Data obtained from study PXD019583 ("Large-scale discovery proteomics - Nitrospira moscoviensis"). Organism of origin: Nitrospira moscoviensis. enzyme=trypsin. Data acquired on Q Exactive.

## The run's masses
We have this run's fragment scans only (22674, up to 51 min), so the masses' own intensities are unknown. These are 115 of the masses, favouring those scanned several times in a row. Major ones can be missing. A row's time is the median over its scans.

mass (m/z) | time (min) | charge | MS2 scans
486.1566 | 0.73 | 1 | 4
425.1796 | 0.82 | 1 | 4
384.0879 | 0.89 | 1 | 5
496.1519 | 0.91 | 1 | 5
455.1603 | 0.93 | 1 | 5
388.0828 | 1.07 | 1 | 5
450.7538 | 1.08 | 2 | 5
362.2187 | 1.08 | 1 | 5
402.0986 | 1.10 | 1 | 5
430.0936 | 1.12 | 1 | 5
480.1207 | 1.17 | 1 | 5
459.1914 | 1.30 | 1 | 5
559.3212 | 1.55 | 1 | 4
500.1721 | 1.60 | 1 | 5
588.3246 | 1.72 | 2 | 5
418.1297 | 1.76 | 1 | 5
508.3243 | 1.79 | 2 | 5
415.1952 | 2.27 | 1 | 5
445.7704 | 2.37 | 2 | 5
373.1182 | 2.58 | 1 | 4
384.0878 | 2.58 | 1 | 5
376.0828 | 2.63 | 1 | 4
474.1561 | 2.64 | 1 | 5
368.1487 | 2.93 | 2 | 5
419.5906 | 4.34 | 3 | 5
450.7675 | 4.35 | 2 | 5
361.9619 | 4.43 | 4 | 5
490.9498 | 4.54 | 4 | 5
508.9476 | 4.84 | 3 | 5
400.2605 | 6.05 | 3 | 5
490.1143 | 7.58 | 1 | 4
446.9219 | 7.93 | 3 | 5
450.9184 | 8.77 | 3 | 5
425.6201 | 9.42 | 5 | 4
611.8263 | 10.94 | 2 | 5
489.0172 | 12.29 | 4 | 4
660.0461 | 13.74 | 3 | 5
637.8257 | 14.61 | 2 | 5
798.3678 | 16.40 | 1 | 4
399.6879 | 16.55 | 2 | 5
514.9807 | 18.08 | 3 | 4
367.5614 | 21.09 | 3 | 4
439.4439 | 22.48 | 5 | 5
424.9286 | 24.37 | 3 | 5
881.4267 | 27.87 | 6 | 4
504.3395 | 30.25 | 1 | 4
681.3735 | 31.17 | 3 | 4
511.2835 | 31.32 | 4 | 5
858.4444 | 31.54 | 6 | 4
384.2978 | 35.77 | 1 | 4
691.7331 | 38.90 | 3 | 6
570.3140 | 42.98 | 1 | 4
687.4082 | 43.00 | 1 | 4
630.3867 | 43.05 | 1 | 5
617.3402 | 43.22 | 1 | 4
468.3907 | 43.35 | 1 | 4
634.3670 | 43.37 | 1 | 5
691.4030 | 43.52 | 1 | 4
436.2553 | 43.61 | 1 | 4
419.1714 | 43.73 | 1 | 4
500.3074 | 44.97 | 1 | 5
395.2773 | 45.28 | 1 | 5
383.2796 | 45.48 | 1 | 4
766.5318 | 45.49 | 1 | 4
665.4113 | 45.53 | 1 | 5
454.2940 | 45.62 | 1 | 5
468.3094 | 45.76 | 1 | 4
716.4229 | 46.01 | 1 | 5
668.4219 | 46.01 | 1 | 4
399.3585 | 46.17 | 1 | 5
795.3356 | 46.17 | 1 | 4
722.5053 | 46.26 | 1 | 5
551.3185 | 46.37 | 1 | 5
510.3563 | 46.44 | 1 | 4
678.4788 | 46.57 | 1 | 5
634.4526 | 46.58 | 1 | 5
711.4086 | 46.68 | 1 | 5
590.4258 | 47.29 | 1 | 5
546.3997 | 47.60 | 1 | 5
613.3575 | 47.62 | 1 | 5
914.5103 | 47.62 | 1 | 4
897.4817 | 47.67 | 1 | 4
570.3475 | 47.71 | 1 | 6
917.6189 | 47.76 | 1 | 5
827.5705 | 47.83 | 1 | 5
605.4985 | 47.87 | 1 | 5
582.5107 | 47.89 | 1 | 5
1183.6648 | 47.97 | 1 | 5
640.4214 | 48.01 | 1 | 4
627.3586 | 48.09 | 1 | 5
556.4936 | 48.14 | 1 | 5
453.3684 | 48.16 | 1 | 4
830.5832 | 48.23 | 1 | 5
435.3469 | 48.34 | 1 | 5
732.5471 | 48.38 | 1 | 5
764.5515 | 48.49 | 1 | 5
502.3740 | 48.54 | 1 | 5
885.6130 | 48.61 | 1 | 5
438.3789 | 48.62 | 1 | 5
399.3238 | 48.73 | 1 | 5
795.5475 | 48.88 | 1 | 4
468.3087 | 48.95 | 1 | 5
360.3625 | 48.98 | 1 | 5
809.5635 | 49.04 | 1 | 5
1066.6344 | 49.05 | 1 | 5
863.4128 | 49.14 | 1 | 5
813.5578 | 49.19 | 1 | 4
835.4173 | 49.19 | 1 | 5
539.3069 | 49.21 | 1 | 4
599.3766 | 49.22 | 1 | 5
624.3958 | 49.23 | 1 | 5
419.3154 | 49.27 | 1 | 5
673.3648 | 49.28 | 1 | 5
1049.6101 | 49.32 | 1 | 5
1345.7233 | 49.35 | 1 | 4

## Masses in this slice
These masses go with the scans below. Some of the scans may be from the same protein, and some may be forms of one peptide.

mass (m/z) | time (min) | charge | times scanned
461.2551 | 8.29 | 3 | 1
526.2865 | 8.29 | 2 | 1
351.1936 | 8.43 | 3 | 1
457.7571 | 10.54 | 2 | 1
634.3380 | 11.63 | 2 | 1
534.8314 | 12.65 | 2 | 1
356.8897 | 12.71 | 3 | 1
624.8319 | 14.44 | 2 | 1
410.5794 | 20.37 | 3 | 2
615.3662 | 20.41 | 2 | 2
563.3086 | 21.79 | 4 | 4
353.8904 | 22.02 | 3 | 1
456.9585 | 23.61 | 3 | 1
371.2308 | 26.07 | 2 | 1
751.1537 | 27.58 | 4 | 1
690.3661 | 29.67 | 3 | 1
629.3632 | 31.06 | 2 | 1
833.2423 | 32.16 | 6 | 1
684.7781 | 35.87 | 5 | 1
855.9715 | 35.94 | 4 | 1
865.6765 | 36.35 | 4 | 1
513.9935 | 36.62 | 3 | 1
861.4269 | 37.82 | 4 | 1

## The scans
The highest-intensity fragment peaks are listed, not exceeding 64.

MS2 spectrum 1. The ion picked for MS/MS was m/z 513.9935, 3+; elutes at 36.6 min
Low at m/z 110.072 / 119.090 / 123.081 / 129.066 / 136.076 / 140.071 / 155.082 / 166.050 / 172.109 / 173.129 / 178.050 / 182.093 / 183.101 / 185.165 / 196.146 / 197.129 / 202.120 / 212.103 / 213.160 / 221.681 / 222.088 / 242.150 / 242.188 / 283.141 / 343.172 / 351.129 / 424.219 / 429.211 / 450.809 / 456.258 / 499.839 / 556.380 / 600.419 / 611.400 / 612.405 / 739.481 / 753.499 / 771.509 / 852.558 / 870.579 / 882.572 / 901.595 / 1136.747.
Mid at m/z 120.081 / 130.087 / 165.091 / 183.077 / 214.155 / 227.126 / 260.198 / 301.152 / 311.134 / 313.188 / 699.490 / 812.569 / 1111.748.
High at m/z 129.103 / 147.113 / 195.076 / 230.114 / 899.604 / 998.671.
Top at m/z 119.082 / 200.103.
Shortlist: {"TQAQIVSIVRALLK": "almost certain"}
Assigned peaks: 129.103 is y1-H2O, 130.087 is y1-NH3, 147.113 is y1, 202.120 is a2, 212.103 is b2-H2O, 230.114 is b2, 242.188 is y2-H2O, 260.198 is y2, 283.141 is b3-H2O, 301.152 is b3, 313.188 is int(AQI), 429.211 is b4, 499.839 is y9 2+, 556.380 is y10 2+, 600.419 is y5, 611.400 is y11-H2O 2+, 699.490 is y6, 812.569 is y7, 882.572 is y8-NH3, 899.604 is y8, 998.671 is y9, 1111.748 is y10

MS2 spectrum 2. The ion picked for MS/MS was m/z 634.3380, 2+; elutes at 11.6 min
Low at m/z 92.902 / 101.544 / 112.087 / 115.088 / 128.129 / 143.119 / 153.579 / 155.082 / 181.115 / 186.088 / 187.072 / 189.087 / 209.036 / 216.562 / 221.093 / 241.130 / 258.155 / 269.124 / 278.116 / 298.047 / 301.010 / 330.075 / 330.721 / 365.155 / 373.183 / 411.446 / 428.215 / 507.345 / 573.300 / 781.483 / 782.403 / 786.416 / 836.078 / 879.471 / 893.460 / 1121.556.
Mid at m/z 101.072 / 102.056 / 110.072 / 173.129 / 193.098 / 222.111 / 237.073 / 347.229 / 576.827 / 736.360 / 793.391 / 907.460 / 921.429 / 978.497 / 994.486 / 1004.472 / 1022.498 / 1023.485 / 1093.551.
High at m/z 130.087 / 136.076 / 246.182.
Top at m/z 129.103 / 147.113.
Shortlist: {"DTRISYGQTVK": "almost certain"}
Assigned peaks: 101.072 is imm Q, 112.087 is imm R-NH3, 129.103 is y1-H2O, 130.087 is y1-NH3, 136.076 is imm Y, 147.113 is y1, 186.088 is int(GQ), 189.087 is a2, 193.098 is int(YG-CO), 221.093 is int(YG), 246.182 is y2, 258.155 is int(TR), 347.229 is y3, 373.183 is b3, 573.300 is b5, 576.827 is y10 2+, 736.360 is b6, 782.403 is y7, 793.391 is b7, 921.429 is b8, 1004.472 is b9-H2O, 1022.498 is b9, 1121.556 is b10

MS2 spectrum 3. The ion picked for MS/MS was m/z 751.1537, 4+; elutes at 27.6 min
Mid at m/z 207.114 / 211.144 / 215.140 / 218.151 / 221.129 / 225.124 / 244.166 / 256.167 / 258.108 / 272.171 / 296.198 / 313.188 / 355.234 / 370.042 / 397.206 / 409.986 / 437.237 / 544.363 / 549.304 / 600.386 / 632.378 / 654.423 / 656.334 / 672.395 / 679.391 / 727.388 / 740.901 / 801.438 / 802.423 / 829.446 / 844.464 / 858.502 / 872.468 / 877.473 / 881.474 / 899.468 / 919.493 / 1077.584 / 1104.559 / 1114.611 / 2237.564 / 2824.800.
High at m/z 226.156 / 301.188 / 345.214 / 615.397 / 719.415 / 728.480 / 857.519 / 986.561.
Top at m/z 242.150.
Shortlist: no reliable match

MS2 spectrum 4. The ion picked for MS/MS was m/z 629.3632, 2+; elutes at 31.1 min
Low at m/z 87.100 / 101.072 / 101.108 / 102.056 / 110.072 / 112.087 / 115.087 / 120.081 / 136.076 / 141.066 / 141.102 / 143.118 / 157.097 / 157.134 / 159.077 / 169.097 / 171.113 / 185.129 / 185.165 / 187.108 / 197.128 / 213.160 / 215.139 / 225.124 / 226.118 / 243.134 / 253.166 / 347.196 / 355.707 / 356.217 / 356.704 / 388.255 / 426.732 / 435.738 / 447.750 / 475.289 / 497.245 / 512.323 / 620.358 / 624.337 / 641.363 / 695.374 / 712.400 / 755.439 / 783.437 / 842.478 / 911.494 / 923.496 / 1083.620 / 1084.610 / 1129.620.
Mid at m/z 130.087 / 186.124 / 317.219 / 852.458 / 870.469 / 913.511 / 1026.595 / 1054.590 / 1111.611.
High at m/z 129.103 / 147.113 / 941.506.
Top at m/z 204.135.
Shortlist: {"[Formyl]-TLLREAASAIGK": "highly likely"}
Assigned peaks: 101.108 is imm K, 102.056 is a1, 112.087 is imm R-NH3, 129.103 is y1-H2O, 130.087 is y1-NH3, 141.066 is int(AS-H2O), 143.118 is int(IG-CO), 147.113 is y1, 157.134 is int(AI-CO), 159.077 is int(AS), 171.113 is int(IG), 185.129 is int(AI), 186.124 is y2-H2O, 187.108 is y2-NH3, 204.135 is y2, 215.139 is a2, 225.124 is b2-H2O, 243.134 is b2, 317.219 is y3, 356.217 is b3, 356.704 is b6 2+, 388.255 is y4, 426.732 is b8-H2O 2+, 435.738 is b8 2+, 475.289 is y5, 512.323 is b4, 620.358 is parent-H2O 2+, 624.337 is b5-NH3, 641.363 is b5, 695.374 is b6-NH3, 712.400 is b6, 755.439 is a7, 783.437 is b7, 842.478 is a8, 852.458 is b8-H2O, 870.469 is b8, 913.511 is a9, 923.496 is b9-H2O, 941.506 is b9, 1026.595 is a10, 1054.590 is b10, 1083.620 is a11, 1111.611 is b11

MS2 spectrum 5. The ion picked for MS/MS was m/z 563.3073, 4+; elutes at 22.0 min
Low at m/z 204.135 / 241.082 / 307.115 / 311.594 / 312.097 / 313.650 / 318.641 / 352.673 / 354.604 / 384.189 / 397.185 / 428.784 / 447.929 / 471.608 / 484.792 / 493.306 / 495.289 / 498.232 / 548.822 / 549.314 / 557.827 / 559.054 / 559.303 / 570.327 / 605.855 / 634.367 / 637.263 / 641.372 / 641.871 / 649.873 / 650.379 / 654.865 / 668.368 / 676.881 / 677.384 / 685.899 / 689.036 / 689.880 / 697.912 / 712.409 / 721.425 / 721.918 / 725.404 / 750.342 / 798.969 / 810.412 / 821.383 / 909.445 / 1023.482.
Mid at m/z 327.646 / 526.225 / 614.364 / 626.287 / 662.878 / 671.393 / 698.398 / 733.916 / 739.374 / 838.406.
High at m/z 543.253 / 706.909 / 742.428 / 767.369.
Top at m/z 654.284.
Shortlist: not identified

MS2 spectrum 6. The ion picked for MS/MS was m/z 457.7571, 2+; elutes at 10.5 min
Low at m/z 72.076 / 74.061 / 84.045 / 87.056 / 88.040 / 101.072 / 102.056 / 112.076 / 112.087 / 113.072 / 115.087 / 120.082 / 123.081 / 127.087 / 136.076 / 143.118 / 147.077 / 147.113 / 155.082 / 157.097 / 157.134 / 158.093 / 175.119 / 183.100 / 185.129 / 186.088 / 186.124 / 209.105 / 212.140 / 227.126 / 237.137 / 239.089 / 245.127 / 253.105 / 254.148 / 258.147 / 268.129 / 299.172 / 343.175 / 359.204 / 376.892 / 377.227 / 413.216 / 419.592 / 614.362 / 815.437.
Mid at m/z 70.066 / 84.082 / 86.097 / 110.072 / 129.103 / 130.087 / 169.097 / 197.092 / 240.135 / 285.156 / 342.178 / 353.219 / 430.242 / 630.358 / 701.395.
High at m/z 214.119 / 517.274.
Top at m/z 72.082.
Shortlist: {"VNALSAPRS": "almost certain"}
Assigned peaks: 70.066 is imm P, 72.082 is imm V, 86.097 is imm L/I, 87.056 is imm N, 88.040 is y1-H2O, 112.087 is imm R-NH3, 157.134 is int(AL-CO), 158.093 is int(NA-CO), 169.097 is int(AP), 185.129 is int(AL), 186.088 is int(NA), 186.124 is a2, 197.092 is b2-NH3, 214.119 is b2, 245.127 is y2-NH3, 268.129 is b3-NH3, 285.156 is b3, 299.172 is int(NAL), 342.178 is y3-NH3, 359.204 is y3, 413.216 is y4-NH3, 430.242 is y4, 517.274 is y5, 630.358 is y6, 701.395 is y7, 815.437 is y8

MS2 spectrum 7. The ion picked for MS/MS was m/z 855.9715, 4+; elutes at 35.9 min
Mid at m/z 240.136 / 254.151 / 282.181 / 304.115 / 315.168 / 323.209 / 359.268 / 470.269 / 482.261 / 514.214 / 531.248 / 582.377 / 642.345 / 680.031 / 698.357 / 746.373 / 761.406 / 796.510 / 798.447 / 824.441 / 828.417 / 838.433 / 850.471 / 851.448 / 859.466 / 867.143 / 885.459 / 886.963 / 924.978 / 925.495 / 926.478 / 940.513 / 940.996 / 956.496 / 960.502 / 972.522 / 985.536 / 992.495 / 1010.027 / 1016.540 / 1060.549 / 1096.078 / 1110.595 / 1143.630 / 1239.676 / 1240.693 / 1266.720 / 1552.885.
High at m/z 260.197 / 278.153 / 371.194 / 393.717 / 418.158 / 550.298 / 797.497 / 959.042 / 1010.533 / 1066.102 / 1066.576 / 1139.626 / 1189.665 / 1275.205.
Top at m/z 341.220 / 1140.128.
Shortlist: {"NLLNSTDIATVFVDNHLHITRFTPQAAAVIK isolated at M+1": "highly likely"}
Assigned peaks: 260.197 is y2, 304.115 is int(STD), 315.168 is int(LNS), 323.209 is b3-H2O, 341.220 is b3, 359.268 is y3, 418.158 is int(NSTD), 797.497 is y8, 850.471 is y23 3+, 851.448 is parent-NH3 4+, 959.042 is y17 2+, 1016.540 is y18 2+, 1066.102 is y19 2+, 1139.626 is y20 2+, 1140.128 is y20 2+ 13C, 1239.676 is y22 2+, 1275.205 is y23 2+, 1552.885 is y14

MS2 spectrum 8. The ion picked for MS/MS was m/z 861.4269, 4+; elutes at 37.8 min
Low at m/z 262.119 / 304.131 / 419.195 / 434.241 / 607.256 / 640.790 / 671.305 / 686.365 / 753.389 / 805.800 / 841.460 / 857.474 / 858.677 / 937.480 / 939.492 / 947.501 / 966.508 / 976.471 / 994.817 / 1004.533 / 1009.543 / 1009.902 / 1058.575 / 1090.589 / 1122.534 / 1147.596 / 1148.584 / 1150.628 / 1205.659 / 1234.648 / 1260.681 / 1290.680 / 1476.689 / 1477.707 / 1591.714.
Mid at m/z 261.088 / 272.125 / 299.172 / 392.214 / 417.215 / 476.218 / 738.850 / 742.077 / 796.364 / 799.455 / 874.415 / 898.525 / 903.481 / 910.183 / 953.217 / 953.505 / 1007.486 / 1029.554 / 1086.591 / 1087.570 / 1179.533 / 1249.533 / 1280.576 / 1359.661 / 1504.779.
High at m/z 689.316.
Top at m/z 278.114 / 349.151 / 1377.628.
Shortlist: {"YNALPTLRSMLVMGFGVDVPTGDTNERDSTGK isolated at M+1": "highly likely"}
Assigned peaks: 261.088 is b2-NH3, 262.119 is int(GFG), 272.125 is int(GVD), 278.114 is b2, 299.172 is int(NAL), 349.151 is b3, 392.214 is y4, 419.195 is int(FGVD), 640.790 is y12 2+, 686.365 is int(PTLRSM), 689.316 is y13 2+, 738.850 is y14 2+, 796.364 is y15 2+, 874.415 is y17 2+, 1007.486 is y9, 1147.596 is b10, 1179.533 is y11, 1260.681 is b11, 1280.576 is y12, 1377.628 is y13, 1476.689 is y14, 1591.714 is y15

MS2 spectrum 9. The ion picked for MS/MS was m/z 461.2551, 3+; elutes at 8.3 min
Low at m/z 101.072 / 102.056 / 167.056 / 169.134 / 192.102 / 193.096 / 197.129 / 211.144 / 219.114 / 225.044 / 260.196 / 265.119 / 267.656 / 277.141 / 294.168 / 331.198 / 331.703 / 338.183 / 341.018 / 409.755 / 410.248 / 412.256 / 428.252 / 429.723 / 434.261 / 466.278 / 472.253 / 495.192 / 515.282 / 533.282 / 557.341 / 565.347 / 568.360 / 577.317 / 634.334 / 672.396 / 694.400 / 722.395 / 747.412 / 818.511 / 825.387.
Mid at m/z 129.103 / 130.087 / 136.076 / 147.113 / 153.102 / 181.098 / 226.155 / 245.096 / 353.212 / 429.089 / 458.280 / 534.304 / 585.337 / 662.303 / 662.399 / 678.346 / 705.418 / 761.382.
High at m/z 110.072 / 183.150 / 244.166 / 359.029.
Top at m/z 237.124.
Shortlist: no confident match

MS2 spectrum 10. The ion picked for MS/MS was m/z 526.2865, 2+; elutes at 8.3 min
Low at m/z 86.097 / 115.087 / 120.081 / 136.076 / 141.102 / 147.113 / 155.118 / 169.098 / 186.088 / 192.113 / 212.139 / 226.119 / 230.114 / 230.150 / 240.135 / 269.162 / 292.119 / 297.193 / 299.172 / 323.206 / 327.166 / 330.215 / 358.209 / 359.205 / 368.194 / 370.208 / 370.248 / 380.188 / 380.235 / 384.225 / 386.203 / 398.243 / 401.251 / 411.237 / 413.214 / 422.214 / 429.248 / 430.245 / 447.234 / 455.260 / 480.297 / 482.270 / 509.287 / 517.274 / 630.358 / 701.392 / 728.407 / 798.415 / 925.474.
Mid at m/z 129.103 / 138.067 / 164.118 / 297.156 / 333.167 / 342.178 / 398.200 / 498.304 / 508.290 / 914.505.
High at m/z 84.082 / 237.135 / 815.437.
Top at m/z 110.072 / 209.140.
Compared with scan 6, this peptide measures about 137.06 Da heavier. Recurring here: scan 6's y3, y4, y5, y6, y7 and y8. Moved by the same mass: that scan's b3 to 422.214 (b4 here).
Shortlist: {"HVNALSAPRS": "almost certain"}
Assigned peaks: 86.097 is imm L/I, 110.072 is imm H, 141.102 is int(AP-CO), 169.098 is int(AP), 186.088 is int(NA), 209.140 is a2, 237.135 is b2, 299.172 is int(NAL), 333.167 is b3-H2O, 342.178 is y3-NH3, 359.205 is y3, 386.203 is int(NALS), 398.243 is int(VNAL), 413.214 is y4-NH3, 422.214 is b4, 430.245 is y4, 517.274 is y5, 630.358 is y6, 701.392 is y7, 798.415 is y8-NH3, 815.437 is y8, 914.505 is y9

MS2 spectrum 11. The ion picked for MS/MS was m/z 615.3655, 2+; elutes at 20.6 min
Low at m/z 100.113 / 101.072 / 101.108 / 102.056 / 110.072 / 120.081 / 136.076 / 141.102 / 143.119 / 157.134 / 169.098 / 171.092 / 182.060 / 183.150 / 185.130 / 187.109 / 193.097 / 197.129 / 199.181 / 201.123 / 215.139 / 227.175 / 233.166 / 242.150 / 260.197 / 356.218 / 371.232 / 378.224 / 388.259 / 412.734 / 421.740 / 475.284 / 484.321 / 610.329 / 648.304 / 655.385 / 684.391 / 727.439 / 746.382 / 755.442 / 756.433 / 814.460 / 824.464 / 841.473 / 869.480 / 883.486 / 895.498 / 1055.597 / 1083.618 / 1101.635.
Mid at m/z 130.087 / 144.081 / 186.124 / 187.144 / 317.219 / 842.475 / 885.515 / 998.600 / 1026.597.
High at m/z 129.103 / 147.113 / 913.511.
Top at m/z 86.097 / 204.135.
Compared with scan 4, the neutral mass is about 28.00 Da lighter. Shared peaks include that scan's y1, y2, y3, y4 and y5. Shifted by that mass, divided by the ion's charge: scan 4's b2 to 215.139, b4 to 484.321, b7 to 755.442, b8 to 842.475, b8 2+ to 421.740.
Shortlist: {"TLLREAASAIGK": "almost certain"}
Assigned peaks: 86.097 is imm L/I, 101.108 is imm K, 102.056 is imm E, 129.103 is y1-H2O, 130.087 is y1-NH3, 147.113 is y1, 157.134 is int(AI-CO), 185.130 is int(AI), 186.124 is y2-H2O, 187.109 is y2-NH3, 187.144 is a2, 197.129 is b2-H2O, 199.181 is int(LL-CO), 204.135 is y2, 215.139 is b2, 227.175 is int(LL), 242.150 is int(AIG), 317.219 is y3, 371.232 is y4-NH3, 378.224 is b7 2+, 388.259 is y4, 412.734 is b8-H2O 2+, 421.740 is b8 2+, 475.284 is y5, 484.321 is b4, 755.442 is b7, 824.464 is b8-H2O, 842.475 is b8, 885.515 is a9, 895.498 is b9-H2O, 913.511 is b9, 998.600 is a10, 1026.597 is b10, 1083.618 is b11

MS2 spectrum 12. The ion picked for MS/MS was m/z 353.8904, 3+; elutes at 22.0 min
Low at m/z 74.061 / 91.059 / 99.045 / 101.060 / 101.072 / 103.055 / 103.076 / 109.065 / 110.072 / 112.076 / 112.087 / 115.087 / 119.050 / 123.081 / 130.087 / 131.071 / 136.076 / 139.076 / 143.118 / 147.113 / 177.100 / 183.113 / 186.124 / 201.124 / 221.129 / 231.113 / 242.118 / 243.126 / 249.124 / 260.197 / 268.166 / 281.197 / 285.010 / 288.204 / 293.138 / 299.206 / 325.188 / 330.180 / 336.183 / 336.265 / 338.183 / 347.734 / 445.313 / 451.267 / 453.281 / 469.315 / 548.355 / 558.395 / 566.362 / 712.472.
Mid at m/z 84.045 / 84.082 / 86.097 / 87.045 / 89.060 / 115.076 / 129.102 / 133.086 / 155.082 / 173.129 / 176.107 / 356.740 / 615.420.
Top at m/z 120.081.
Shortlist: {"PPHELILLK": "more likely than not"}
Assigned peaks: 74.061 is y1 2+, 84.045 is imm E-H2O, 84.082 is imm K-NH3, 86.097 is imm L/I, 110.072 is imm H, 129.102 is y1-H2O, 130.087 is y1-NH3, 147.113 is y1, 177.100 is b2-H2O, 231.113 is b4 2+, 260.197 is y2

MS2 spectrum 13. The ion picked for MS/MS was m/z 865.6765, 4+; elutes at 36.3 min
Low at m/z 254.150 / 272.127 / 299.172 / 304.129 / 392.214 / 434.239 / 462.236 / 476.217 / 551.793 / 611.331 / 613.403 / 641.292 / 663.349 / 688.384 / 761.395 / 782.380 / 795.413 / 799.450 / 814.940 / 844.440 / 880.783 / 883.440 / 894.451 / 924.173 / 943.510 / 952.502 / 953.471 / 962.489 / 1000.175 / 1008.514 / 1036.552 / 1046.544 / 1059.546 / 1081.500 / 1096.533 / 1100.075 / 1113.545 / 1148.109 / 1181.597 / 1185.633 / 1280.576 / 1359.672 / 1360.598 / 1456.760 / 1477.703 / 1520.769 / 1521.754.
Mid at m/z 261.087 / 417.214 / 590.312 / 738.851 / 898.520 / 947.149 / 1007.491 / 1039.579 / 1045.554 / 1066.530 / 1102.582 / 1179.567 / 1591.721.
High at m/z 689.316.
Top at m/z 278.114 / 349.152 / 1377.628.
Shortlist: {"YNALPTLRSM[Oxidation]LVMGFGVDVPTGDTNERDSTGK isolated at M+2": "about even", "YNALPTLRSMLVM[Oxidation]GFGVDVPTGDTNERDSTGK isolated at M+2": "less likely"}
Localization is not certain.
Assigned peaks, taking the likeliest candidate: 261.087 is b2-NH3, 272.127 is int(GVD), 278.114 is b2, 299.172 is int(NAL), 349.152 is b3, 392.214 is y4, 434.239 is a4, 462.236 is b4, 663.349 is y6, 689.316 is y13 2+, 738.851 is y14 2+, 1280.576 is y12, 1360.598 is y13-NH3, 1377.628 is y13, 1591.721 is y15

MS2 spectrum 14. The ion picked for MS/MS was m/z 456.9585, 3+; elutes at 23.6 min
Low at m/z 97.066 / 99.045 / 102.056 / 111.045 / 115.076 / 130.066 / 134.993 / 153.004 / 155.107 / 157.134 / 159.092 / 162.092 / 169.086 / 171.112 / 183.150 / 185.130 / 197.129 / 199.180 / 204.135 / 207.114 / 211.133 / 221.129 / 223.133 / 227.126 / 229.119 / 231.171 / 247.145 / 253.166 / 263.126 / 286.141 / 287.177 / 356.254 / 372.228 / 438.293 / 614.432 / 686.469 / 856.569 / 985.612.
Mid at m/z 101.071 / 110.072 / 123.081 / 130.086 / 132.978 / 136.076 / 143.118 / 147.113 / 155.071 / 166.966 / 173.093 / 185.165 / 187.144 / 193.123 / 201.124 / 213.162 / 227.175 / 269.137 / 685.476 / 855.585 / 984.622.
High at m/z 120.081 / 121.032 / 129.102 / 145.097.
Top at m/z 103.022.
Shortlist: {"TAIVEGLAIRVVK": "almost certain"}
Assigned peaks: 102.056 is imm E, 129.102 is y1-H2O, 130.086 is y1-NH3, 145.097 is a2, 147.113 is y1, 173.093 is b2, 614.432 is y5, 685.476 is y6, 855.585 is y8, 984.622 is y9

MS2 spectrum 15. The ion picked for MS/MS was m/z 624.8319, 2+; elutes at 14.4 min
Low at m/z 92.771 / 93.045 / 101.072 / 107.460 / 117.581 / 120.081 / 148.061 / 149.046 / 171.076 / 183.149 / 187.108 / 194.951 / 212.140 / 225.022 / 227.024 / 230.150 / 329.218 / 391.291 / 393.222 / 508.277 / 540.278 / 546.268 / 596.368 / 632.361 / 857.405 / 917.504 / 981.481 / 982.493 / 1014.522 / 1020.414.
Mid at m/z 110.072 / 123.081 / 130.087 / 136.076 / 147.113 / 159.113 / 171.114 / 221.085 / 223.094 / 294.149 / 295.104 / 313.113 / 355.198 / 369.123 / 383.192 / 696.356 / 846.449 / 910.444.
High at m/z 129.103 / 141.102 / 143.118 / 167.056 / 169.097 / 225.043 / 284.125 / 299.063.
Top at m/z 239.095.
Shortlist: {"VAPADVTTTVM[Oxidation]K": "almost certain"}
Assigned peaks: 129.103 is y1-H2O, 130.087 is y1-NH3, 143.118 is a2, 147.113 is y1, 171.114 is b2, 230.150 is y2-CH4SO, 294.149 is y2, 329.218 is y3-CH4SO, 393.222 is y3, 632.361 is y6-CH4SO, 696.356 is y6, 910.444 is y8, 981.481 is y9, 982.493 is y9 13C

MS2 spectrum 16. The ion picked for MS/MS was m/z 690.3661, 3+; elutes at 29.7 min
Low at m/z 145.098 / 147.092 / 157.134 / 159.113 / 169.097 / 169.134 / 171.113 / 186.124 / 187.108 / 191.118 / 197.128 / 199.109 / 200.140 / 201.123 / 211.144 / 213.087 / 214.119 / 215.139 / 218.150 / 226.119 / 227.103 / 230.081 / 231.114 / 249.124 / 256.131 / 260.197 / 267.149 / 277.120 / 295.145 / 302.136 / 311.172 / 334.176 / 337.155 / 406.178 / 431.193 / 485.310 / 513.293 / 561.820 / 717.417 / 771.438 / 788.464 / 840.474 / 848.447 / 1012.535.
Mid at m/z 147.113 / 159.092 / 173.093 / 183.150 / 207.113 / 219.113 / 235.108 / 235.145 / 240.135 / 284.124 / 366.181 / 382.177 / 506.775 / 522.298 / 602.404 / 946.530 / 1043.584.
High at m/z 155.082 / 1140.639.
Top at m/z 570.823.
Shortlist: {"ATEFFAYVPPGTADSVLRK": "almost certain"}
Assigned peaks: 145.098 is a2, 147.113 is y1, 155.082 is b2-H2O, 159.113 is int(SV-CO), 169.097 is int(SV-H2O), 169.134 is int(VP-CO), 173.093 is b2, 187.108 is int(SV), 191.118 is int(FA-CO), 197.128 is int(VP), 200.140 is y3-NH3 2+, 207.113 is int(AY-CO), 219.113 is int(FA), 235.108 is int(AY), 249.124 is int(EF-CO), 256.131 is int(PGT), 267.149 is int(FF-CO), 277.120 is int(EF), 284.124 is b3-H2O, 295.145 is int(FF), 302.136 is b3, 334.176 is int(AYV), 366.181 is int(FFA), 382.177 is int(FAY), 431.193 is b4-H2O, 513.293 is y10-H2O 2+, 522.298 is y10 2+, 561.820 is y11-H2O 2+, 570.823 is y11 2+, 602.404 is y5, 717.417 is y6, 771.438 is y7-NH3, 788.464 is y7, 946.530 is y9, 1043.584 is y10, 1140.639 is y11

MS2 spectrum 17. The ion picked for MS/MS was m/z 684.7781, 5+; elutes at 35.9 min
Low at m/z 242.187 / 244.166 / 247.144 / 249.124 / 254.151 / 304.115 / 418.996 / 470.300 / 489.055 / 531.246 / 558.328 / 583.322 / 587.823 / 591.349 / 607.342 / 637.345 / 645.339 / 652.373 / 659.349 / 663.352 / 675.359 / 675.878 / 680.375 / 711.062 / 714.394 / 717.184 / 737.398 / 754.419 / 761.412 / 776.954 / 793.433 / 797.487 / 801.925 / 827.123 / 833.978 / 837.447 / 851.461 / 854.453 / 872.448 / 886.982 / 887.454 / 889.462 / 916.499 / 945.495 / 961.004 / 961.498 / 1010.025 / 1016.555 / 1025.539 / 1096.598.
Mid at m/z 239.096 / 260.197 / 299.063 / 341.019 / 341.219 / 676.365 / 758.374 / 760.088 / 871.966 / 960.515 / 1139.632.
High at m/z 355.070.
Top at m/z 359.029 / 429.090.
Shortlist: {"NLLNSTDIATVFVDNHLHITRFTPQAAAVIK": "highly likely"}
Assigned peaks: 242.187 is y2-H2O, 260.197 is y2, 341.219 is b3, 711.062 is y19 3+, 758.374 is b7, 760.088 is y20 3+, 776.954 is y14 2+, 797.487 is y8, 1016.555 is y18 2+, 1025.539 is b10-H2O, 1139.632 is y20 2+

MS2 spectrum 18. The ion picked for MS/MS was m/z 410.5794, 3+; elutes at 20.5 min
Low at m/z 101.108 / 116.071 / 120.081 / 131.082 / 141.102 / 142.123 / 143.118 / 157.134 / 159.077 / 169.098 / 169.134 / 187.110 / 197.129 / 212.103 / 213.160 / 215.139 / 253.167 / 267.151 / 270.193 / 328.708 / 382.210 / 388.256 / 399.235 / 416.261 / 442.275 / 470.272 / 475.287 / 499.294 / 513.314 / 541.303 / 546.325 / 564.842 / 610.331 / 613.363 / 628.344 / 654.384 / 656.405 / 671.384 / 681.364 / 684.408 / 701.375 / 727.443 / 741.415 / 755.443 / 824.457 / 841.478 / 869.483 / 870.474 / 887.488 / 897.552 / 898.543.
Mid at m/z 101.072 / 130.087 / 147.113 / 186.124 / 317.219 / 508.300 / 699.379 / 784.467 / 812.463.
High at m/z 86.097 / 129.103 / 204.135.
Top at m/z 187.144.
The same neutral mass as scan 11, in a different charge state and at about the same time. Recurring here: scan 11's b2, b7, y1, y2, y3, y4 and y5.
Shortlist: {"TLLREAASAIGK": "almost certain"}
Assigned peaks: 86.097 is imm L/I, 101.108 is imm K, 129.103 is y1-H2O, 130.087 is y1-NH3, 131.082 is int(AS-CO), 147.113 is y1, 159.077 is int(AS), 186.124 is y2-H2O, 187.110 is y2-NH3, 187.144 is a2, 197.129 is b2-H2O, 204.135 is y2, 215.139 is b2, 270.193 is int(LR), 317.219 is y3, 388.256 is y4, 399.235 is int(LRE), 470.272 is int(LREA), 475.287 is y5, 499.294 is y10-H2O 2+, 508.300 is y10 2+, 546.325 is y6, 564.842 is y11 2+, 613.363 is b5, 656.405 is a6, 684.408 is b6, 727.443 is a7, 755.443 is b7, 824.457 is b8-H2O

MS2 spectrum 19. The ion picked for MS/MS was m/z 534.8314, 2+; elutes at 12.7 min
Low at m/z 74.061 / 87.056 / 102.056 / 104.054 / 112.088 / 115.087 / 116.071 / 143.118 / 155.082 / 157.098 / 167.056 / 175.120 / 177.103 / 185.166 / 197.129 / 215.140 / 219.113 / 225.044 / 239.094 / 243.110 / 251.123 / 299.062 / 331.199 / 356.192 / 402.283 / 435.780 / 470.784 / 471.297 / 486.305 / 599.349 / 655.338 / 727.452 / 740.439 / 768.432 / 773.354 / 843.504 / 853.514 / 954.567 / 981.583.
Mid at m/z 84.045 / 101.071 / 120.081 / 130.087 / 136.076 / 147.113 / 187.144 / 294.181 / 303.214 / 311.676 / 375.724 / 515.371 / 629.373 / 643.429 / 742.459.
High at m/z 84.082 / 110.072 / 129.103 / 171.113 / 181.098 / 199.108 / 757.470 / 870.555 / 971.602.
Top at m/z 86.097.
Shortlist: {"PTINQLVRK": "almost certain"}
Assigned peaks: 74.061 is imm T, 84.045 is imm Q-NH3, 84.082 is imm K-NH3, 86.097 is imm L/I, 87.056 is imm N, 101.071 is imm Q, 112.088 is imm R-NH3, 129.103 is y1-H2O, 130.087 is y1-NH3, 147.113 is y1, 171.113 is a2, 181.098 is b2-H2O, 187.144 is int(TI-CO), 197.129 is int(TI-H2O), 199.108 is b2, 215.140 is int(TI), 243.110 is int(NQ), 294.181 is b3-H2O, 303.214 is y2, 356.192 is int(INQ), 402.283 is y3, 435.780 is y7 2+, 486.305 is y8 2+, 515.371 is y4, 643.429 is y5, 740.439 is y6-NH3, 757.470 is y6, 870.555 is y7, 954.567 is y8-NH3, 971.602 is y8

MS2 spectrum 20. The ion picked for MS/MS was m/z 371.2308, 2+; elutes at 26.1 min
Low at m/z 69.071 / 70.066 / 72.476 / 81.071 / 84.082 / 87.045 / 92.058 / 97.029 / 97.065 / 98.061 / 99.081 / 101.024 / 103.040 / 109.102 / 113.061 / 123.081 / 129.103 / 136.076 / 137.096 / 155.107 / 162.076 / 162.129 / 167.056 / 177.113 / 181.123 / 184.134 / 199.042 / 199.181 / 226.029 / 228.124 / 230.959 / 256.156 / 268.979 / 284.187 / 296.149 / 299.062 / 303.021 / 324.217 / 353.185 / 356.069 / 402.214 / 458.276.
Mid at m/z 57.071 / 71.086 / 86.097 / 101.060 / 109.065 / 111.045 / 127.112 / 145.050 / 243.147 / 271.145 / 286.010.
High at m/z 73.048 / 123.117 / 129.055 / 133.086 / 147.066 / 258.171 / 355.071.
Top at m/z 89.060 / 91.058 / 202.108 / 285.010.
Shortlist: no peptide assigned

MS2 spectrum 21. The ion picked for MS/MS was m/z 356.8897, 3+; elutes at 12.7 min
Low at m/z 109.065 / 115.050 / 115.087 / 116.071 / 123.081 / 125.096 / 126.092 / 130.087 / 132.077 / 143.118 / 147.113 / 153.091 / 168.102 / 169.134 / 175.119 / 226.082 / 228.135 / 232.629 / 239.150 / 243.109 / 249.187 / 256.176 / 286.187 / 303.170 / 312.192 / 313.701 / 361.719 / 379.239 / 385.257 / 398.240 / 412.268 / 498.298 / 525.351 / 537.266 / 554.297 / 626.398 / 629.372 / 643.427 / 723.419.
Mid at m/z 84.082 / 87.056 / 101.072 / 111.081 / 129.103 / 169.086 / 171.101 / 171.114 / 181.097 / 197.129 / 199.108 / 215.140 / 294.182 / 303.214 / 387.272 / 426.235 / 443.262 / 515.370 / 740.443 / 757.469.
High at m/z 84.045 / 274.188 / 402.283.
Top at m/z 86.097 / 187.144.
The same neutral mass as scan 19, at another charge and at about the same time. The peaks in common include scan 19's b2, y1, y2, y3, y4, y5 and y6.
Shortlist: {"PTINQLVRK": "almost certain"}
Assigned peaks: 84.045 is imm Q-NH3, 84.082 is imm K-NH3, 86.097 is imm L/I, 87.056 is imm N, 101.072 is imm Q, 129.103 is y1-H2O, 130.087 is y1-NH3, 147.113 is y1, 171.114 is a2, 181.097 is b2-H2O, 187.144 is int(TI-CO), 197.129 is int(TI-H2O), 199.108 is b2, 215.140 is int(TI), 228.135 is int(IN), 243.109 is int(NQ), 256.176 is int(VR), 286.187 is y2-NH3, 294.182 is b3-H2O, 303.214 is y2, 312.192 is b3, 313.701 is y5-NH3 2+, 379.239 is y6 2+, 385.257 is y3-NH3, 398.240 is a4, 402.283 is y3, 426.235 is b4, 515.370 is y4, 537.266 is b5-NH3, 554.297 is b5, 626.398 is y5-NH3, 643.427 is y5, 740.443 is y6-NH3, 757.469 is y6

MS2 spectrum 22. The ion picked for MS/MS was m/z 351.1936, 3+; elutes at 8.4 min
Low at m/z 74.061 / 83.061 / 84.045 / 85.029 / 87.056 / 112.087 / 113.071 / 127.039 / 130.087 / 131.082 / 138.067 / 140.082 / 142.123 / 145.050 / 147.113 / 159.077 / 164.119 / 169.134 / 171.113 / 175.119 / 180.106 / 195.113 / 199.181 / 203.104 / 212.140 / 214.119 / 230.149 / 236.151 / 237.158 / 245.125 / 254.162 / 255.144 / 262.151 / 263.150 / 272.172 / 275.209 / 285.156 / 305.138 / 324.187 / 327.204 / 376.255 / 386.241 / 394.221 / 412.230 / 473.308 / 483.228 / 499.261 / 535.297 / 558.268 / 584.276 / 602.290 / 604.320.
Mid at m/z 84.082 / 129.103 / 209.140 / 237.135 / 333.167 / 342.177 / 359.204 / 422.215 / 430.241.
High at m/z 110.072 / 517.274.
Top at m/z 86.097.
Same neutral mass as scan 10, in a different charge state and at about the same time. Recurring here: that scan's b2, b4, y3, y4 and y5.
Shortlist: {"HVNALSAPRS": "almost certain"}
Assigned peaks: 86.097 is imm L/I, 87.056 is imm N, 110.072 is imm H, 112.087 is imm R-NH3, 131.082 is int(SA-CO), 159.077 is int(SA), 180.106 is y3 2+, 209.140 is a2, 214.119 is int(VN), 237.135 is b2, 245.125 is y2-NH3, 254.162 is int(PR), 262.151 is y2, 285.156 is int(VNA), 333.167 is b3-H2O, 342.177 is y3-NH3, 359.204 is y3, 394.221 is a4, 412.230 is y4-H2O, 422.215 is b4, 430.241 is y4, 499.261 is y5-H2O, 517.274 is y5, 535.297 is b5, 604.320 is b6-H2O

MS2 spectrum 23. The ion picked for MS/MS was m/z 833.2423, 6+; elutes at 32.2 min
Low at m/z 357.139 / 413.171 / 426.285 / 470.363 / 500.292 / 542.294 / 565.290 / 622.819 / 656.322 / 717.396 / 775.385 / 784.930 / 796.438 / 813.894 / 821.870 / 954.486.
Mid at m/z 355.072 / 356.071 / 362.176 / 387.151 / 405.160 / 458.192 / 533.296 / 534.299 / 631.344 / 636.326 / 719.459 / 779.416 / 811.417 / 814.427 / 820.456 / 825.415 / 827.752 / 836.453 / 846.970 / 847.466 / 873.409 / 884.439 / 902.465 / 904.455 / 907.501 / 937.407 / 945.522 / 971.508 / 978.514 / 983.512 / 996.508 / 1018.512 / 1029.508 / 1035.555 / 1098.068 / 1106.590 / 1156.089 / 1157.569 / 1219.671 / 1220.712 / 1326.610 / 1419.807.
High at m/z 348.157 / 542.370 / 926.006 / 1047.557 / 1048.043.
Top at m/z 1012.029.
Shortlist: unknown

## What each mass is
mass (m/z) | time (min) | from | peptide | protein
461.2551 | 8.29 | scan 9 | unlabelled | -
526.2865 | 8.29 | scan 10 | HVNALSAPRS | rpsT
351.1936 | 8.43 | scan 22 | HVNALSAPRS | rpsT
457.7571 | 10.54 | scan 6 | VNALSAPRS | rpsT
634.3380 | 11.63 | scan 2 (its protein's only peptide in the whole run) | DTRISYGQTVK | Carboxypeptidase regulatory-like domain-containing protein (A0A0K2G867) (rests on one peptide)
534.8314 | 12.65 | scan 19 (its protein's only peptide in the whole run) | PTINQLVRK | rpsL (rests on one peptide)
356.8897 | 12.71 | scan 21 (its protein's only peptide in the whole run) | PTINQLVRK | rpsL (rests on one peptide)
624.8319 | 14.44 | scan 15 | VAPADVTTTVM[Oxidation]K | nuoF
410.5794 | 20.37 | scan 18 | TLLREAASAIGK | rpsT
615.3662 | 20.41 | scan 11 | TLLREAASAIGK | rpsT
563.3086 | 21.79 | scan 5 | unlabelled | -
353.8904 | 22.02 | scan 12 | PPHELILLK (uncertain) | nuoF, if the peptide is right
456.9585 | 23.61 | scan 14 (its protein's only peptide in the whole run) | TAIVEGLAIRVVK | clpB (rests on one peptide)
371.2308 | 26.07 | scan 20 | unlabelled | -
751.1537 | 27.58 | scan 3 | unlabelled | -
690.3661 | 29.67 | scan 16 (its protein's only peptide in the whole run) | ATEFFAYVPPGTADSVLRK | Putative Mannosyltransferase (A0A0K2GG51) (rests on one peptide)
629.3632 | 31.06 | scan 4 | [Formyl]-TLLREAASAIGK | rpsT
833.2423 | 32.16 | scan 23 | unlabelled | -
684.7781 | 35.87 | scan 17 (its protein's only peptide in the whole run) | NLLNSTDIATVFVDNHLHITRFTPQAAAVIK | protein-glutamate O-methyltransferase (A0A0K2GH53) (rests on one peptide)
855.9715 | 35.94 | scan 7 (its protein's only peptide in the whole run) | NLLNSTDIATVFVDNHLHITRFTPQAAAVIK isolated at M+1 | protein-glutamate O-methyltransferase (A0A0K2GH53) (rests on one peptide)
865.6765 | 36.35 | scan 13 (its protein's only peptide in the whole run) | YNALPTLRSM[Oxidation]LVMGFGVDVPTGDTNERDSTGK isolated at M+2 (site uncertain) | Transporter (A0A0K2GAS0) (rests on one peptide)
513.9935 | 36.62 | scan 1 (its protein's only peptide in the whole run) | TQAQIVSIVRALLK | PurE domain-containing protein (A0A0K2G8K9) (rests on one peptide)
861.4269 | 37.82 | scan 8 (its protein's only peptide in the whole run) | YNALPTLRSMLVMGFGVDVPTGDTNERDSTGK isolated at M+1 | Transporter (A0A0K2GAS0) (rests on one peptide)

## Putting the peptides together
- Scans 4, 6, 10, 11, 18 and 22: 3 peptides of Small ribosomal subunit protein bS20 (rpsT, A0A0K2GK23). These scans cover residues 50-61 and 83-92 of its 92 residues.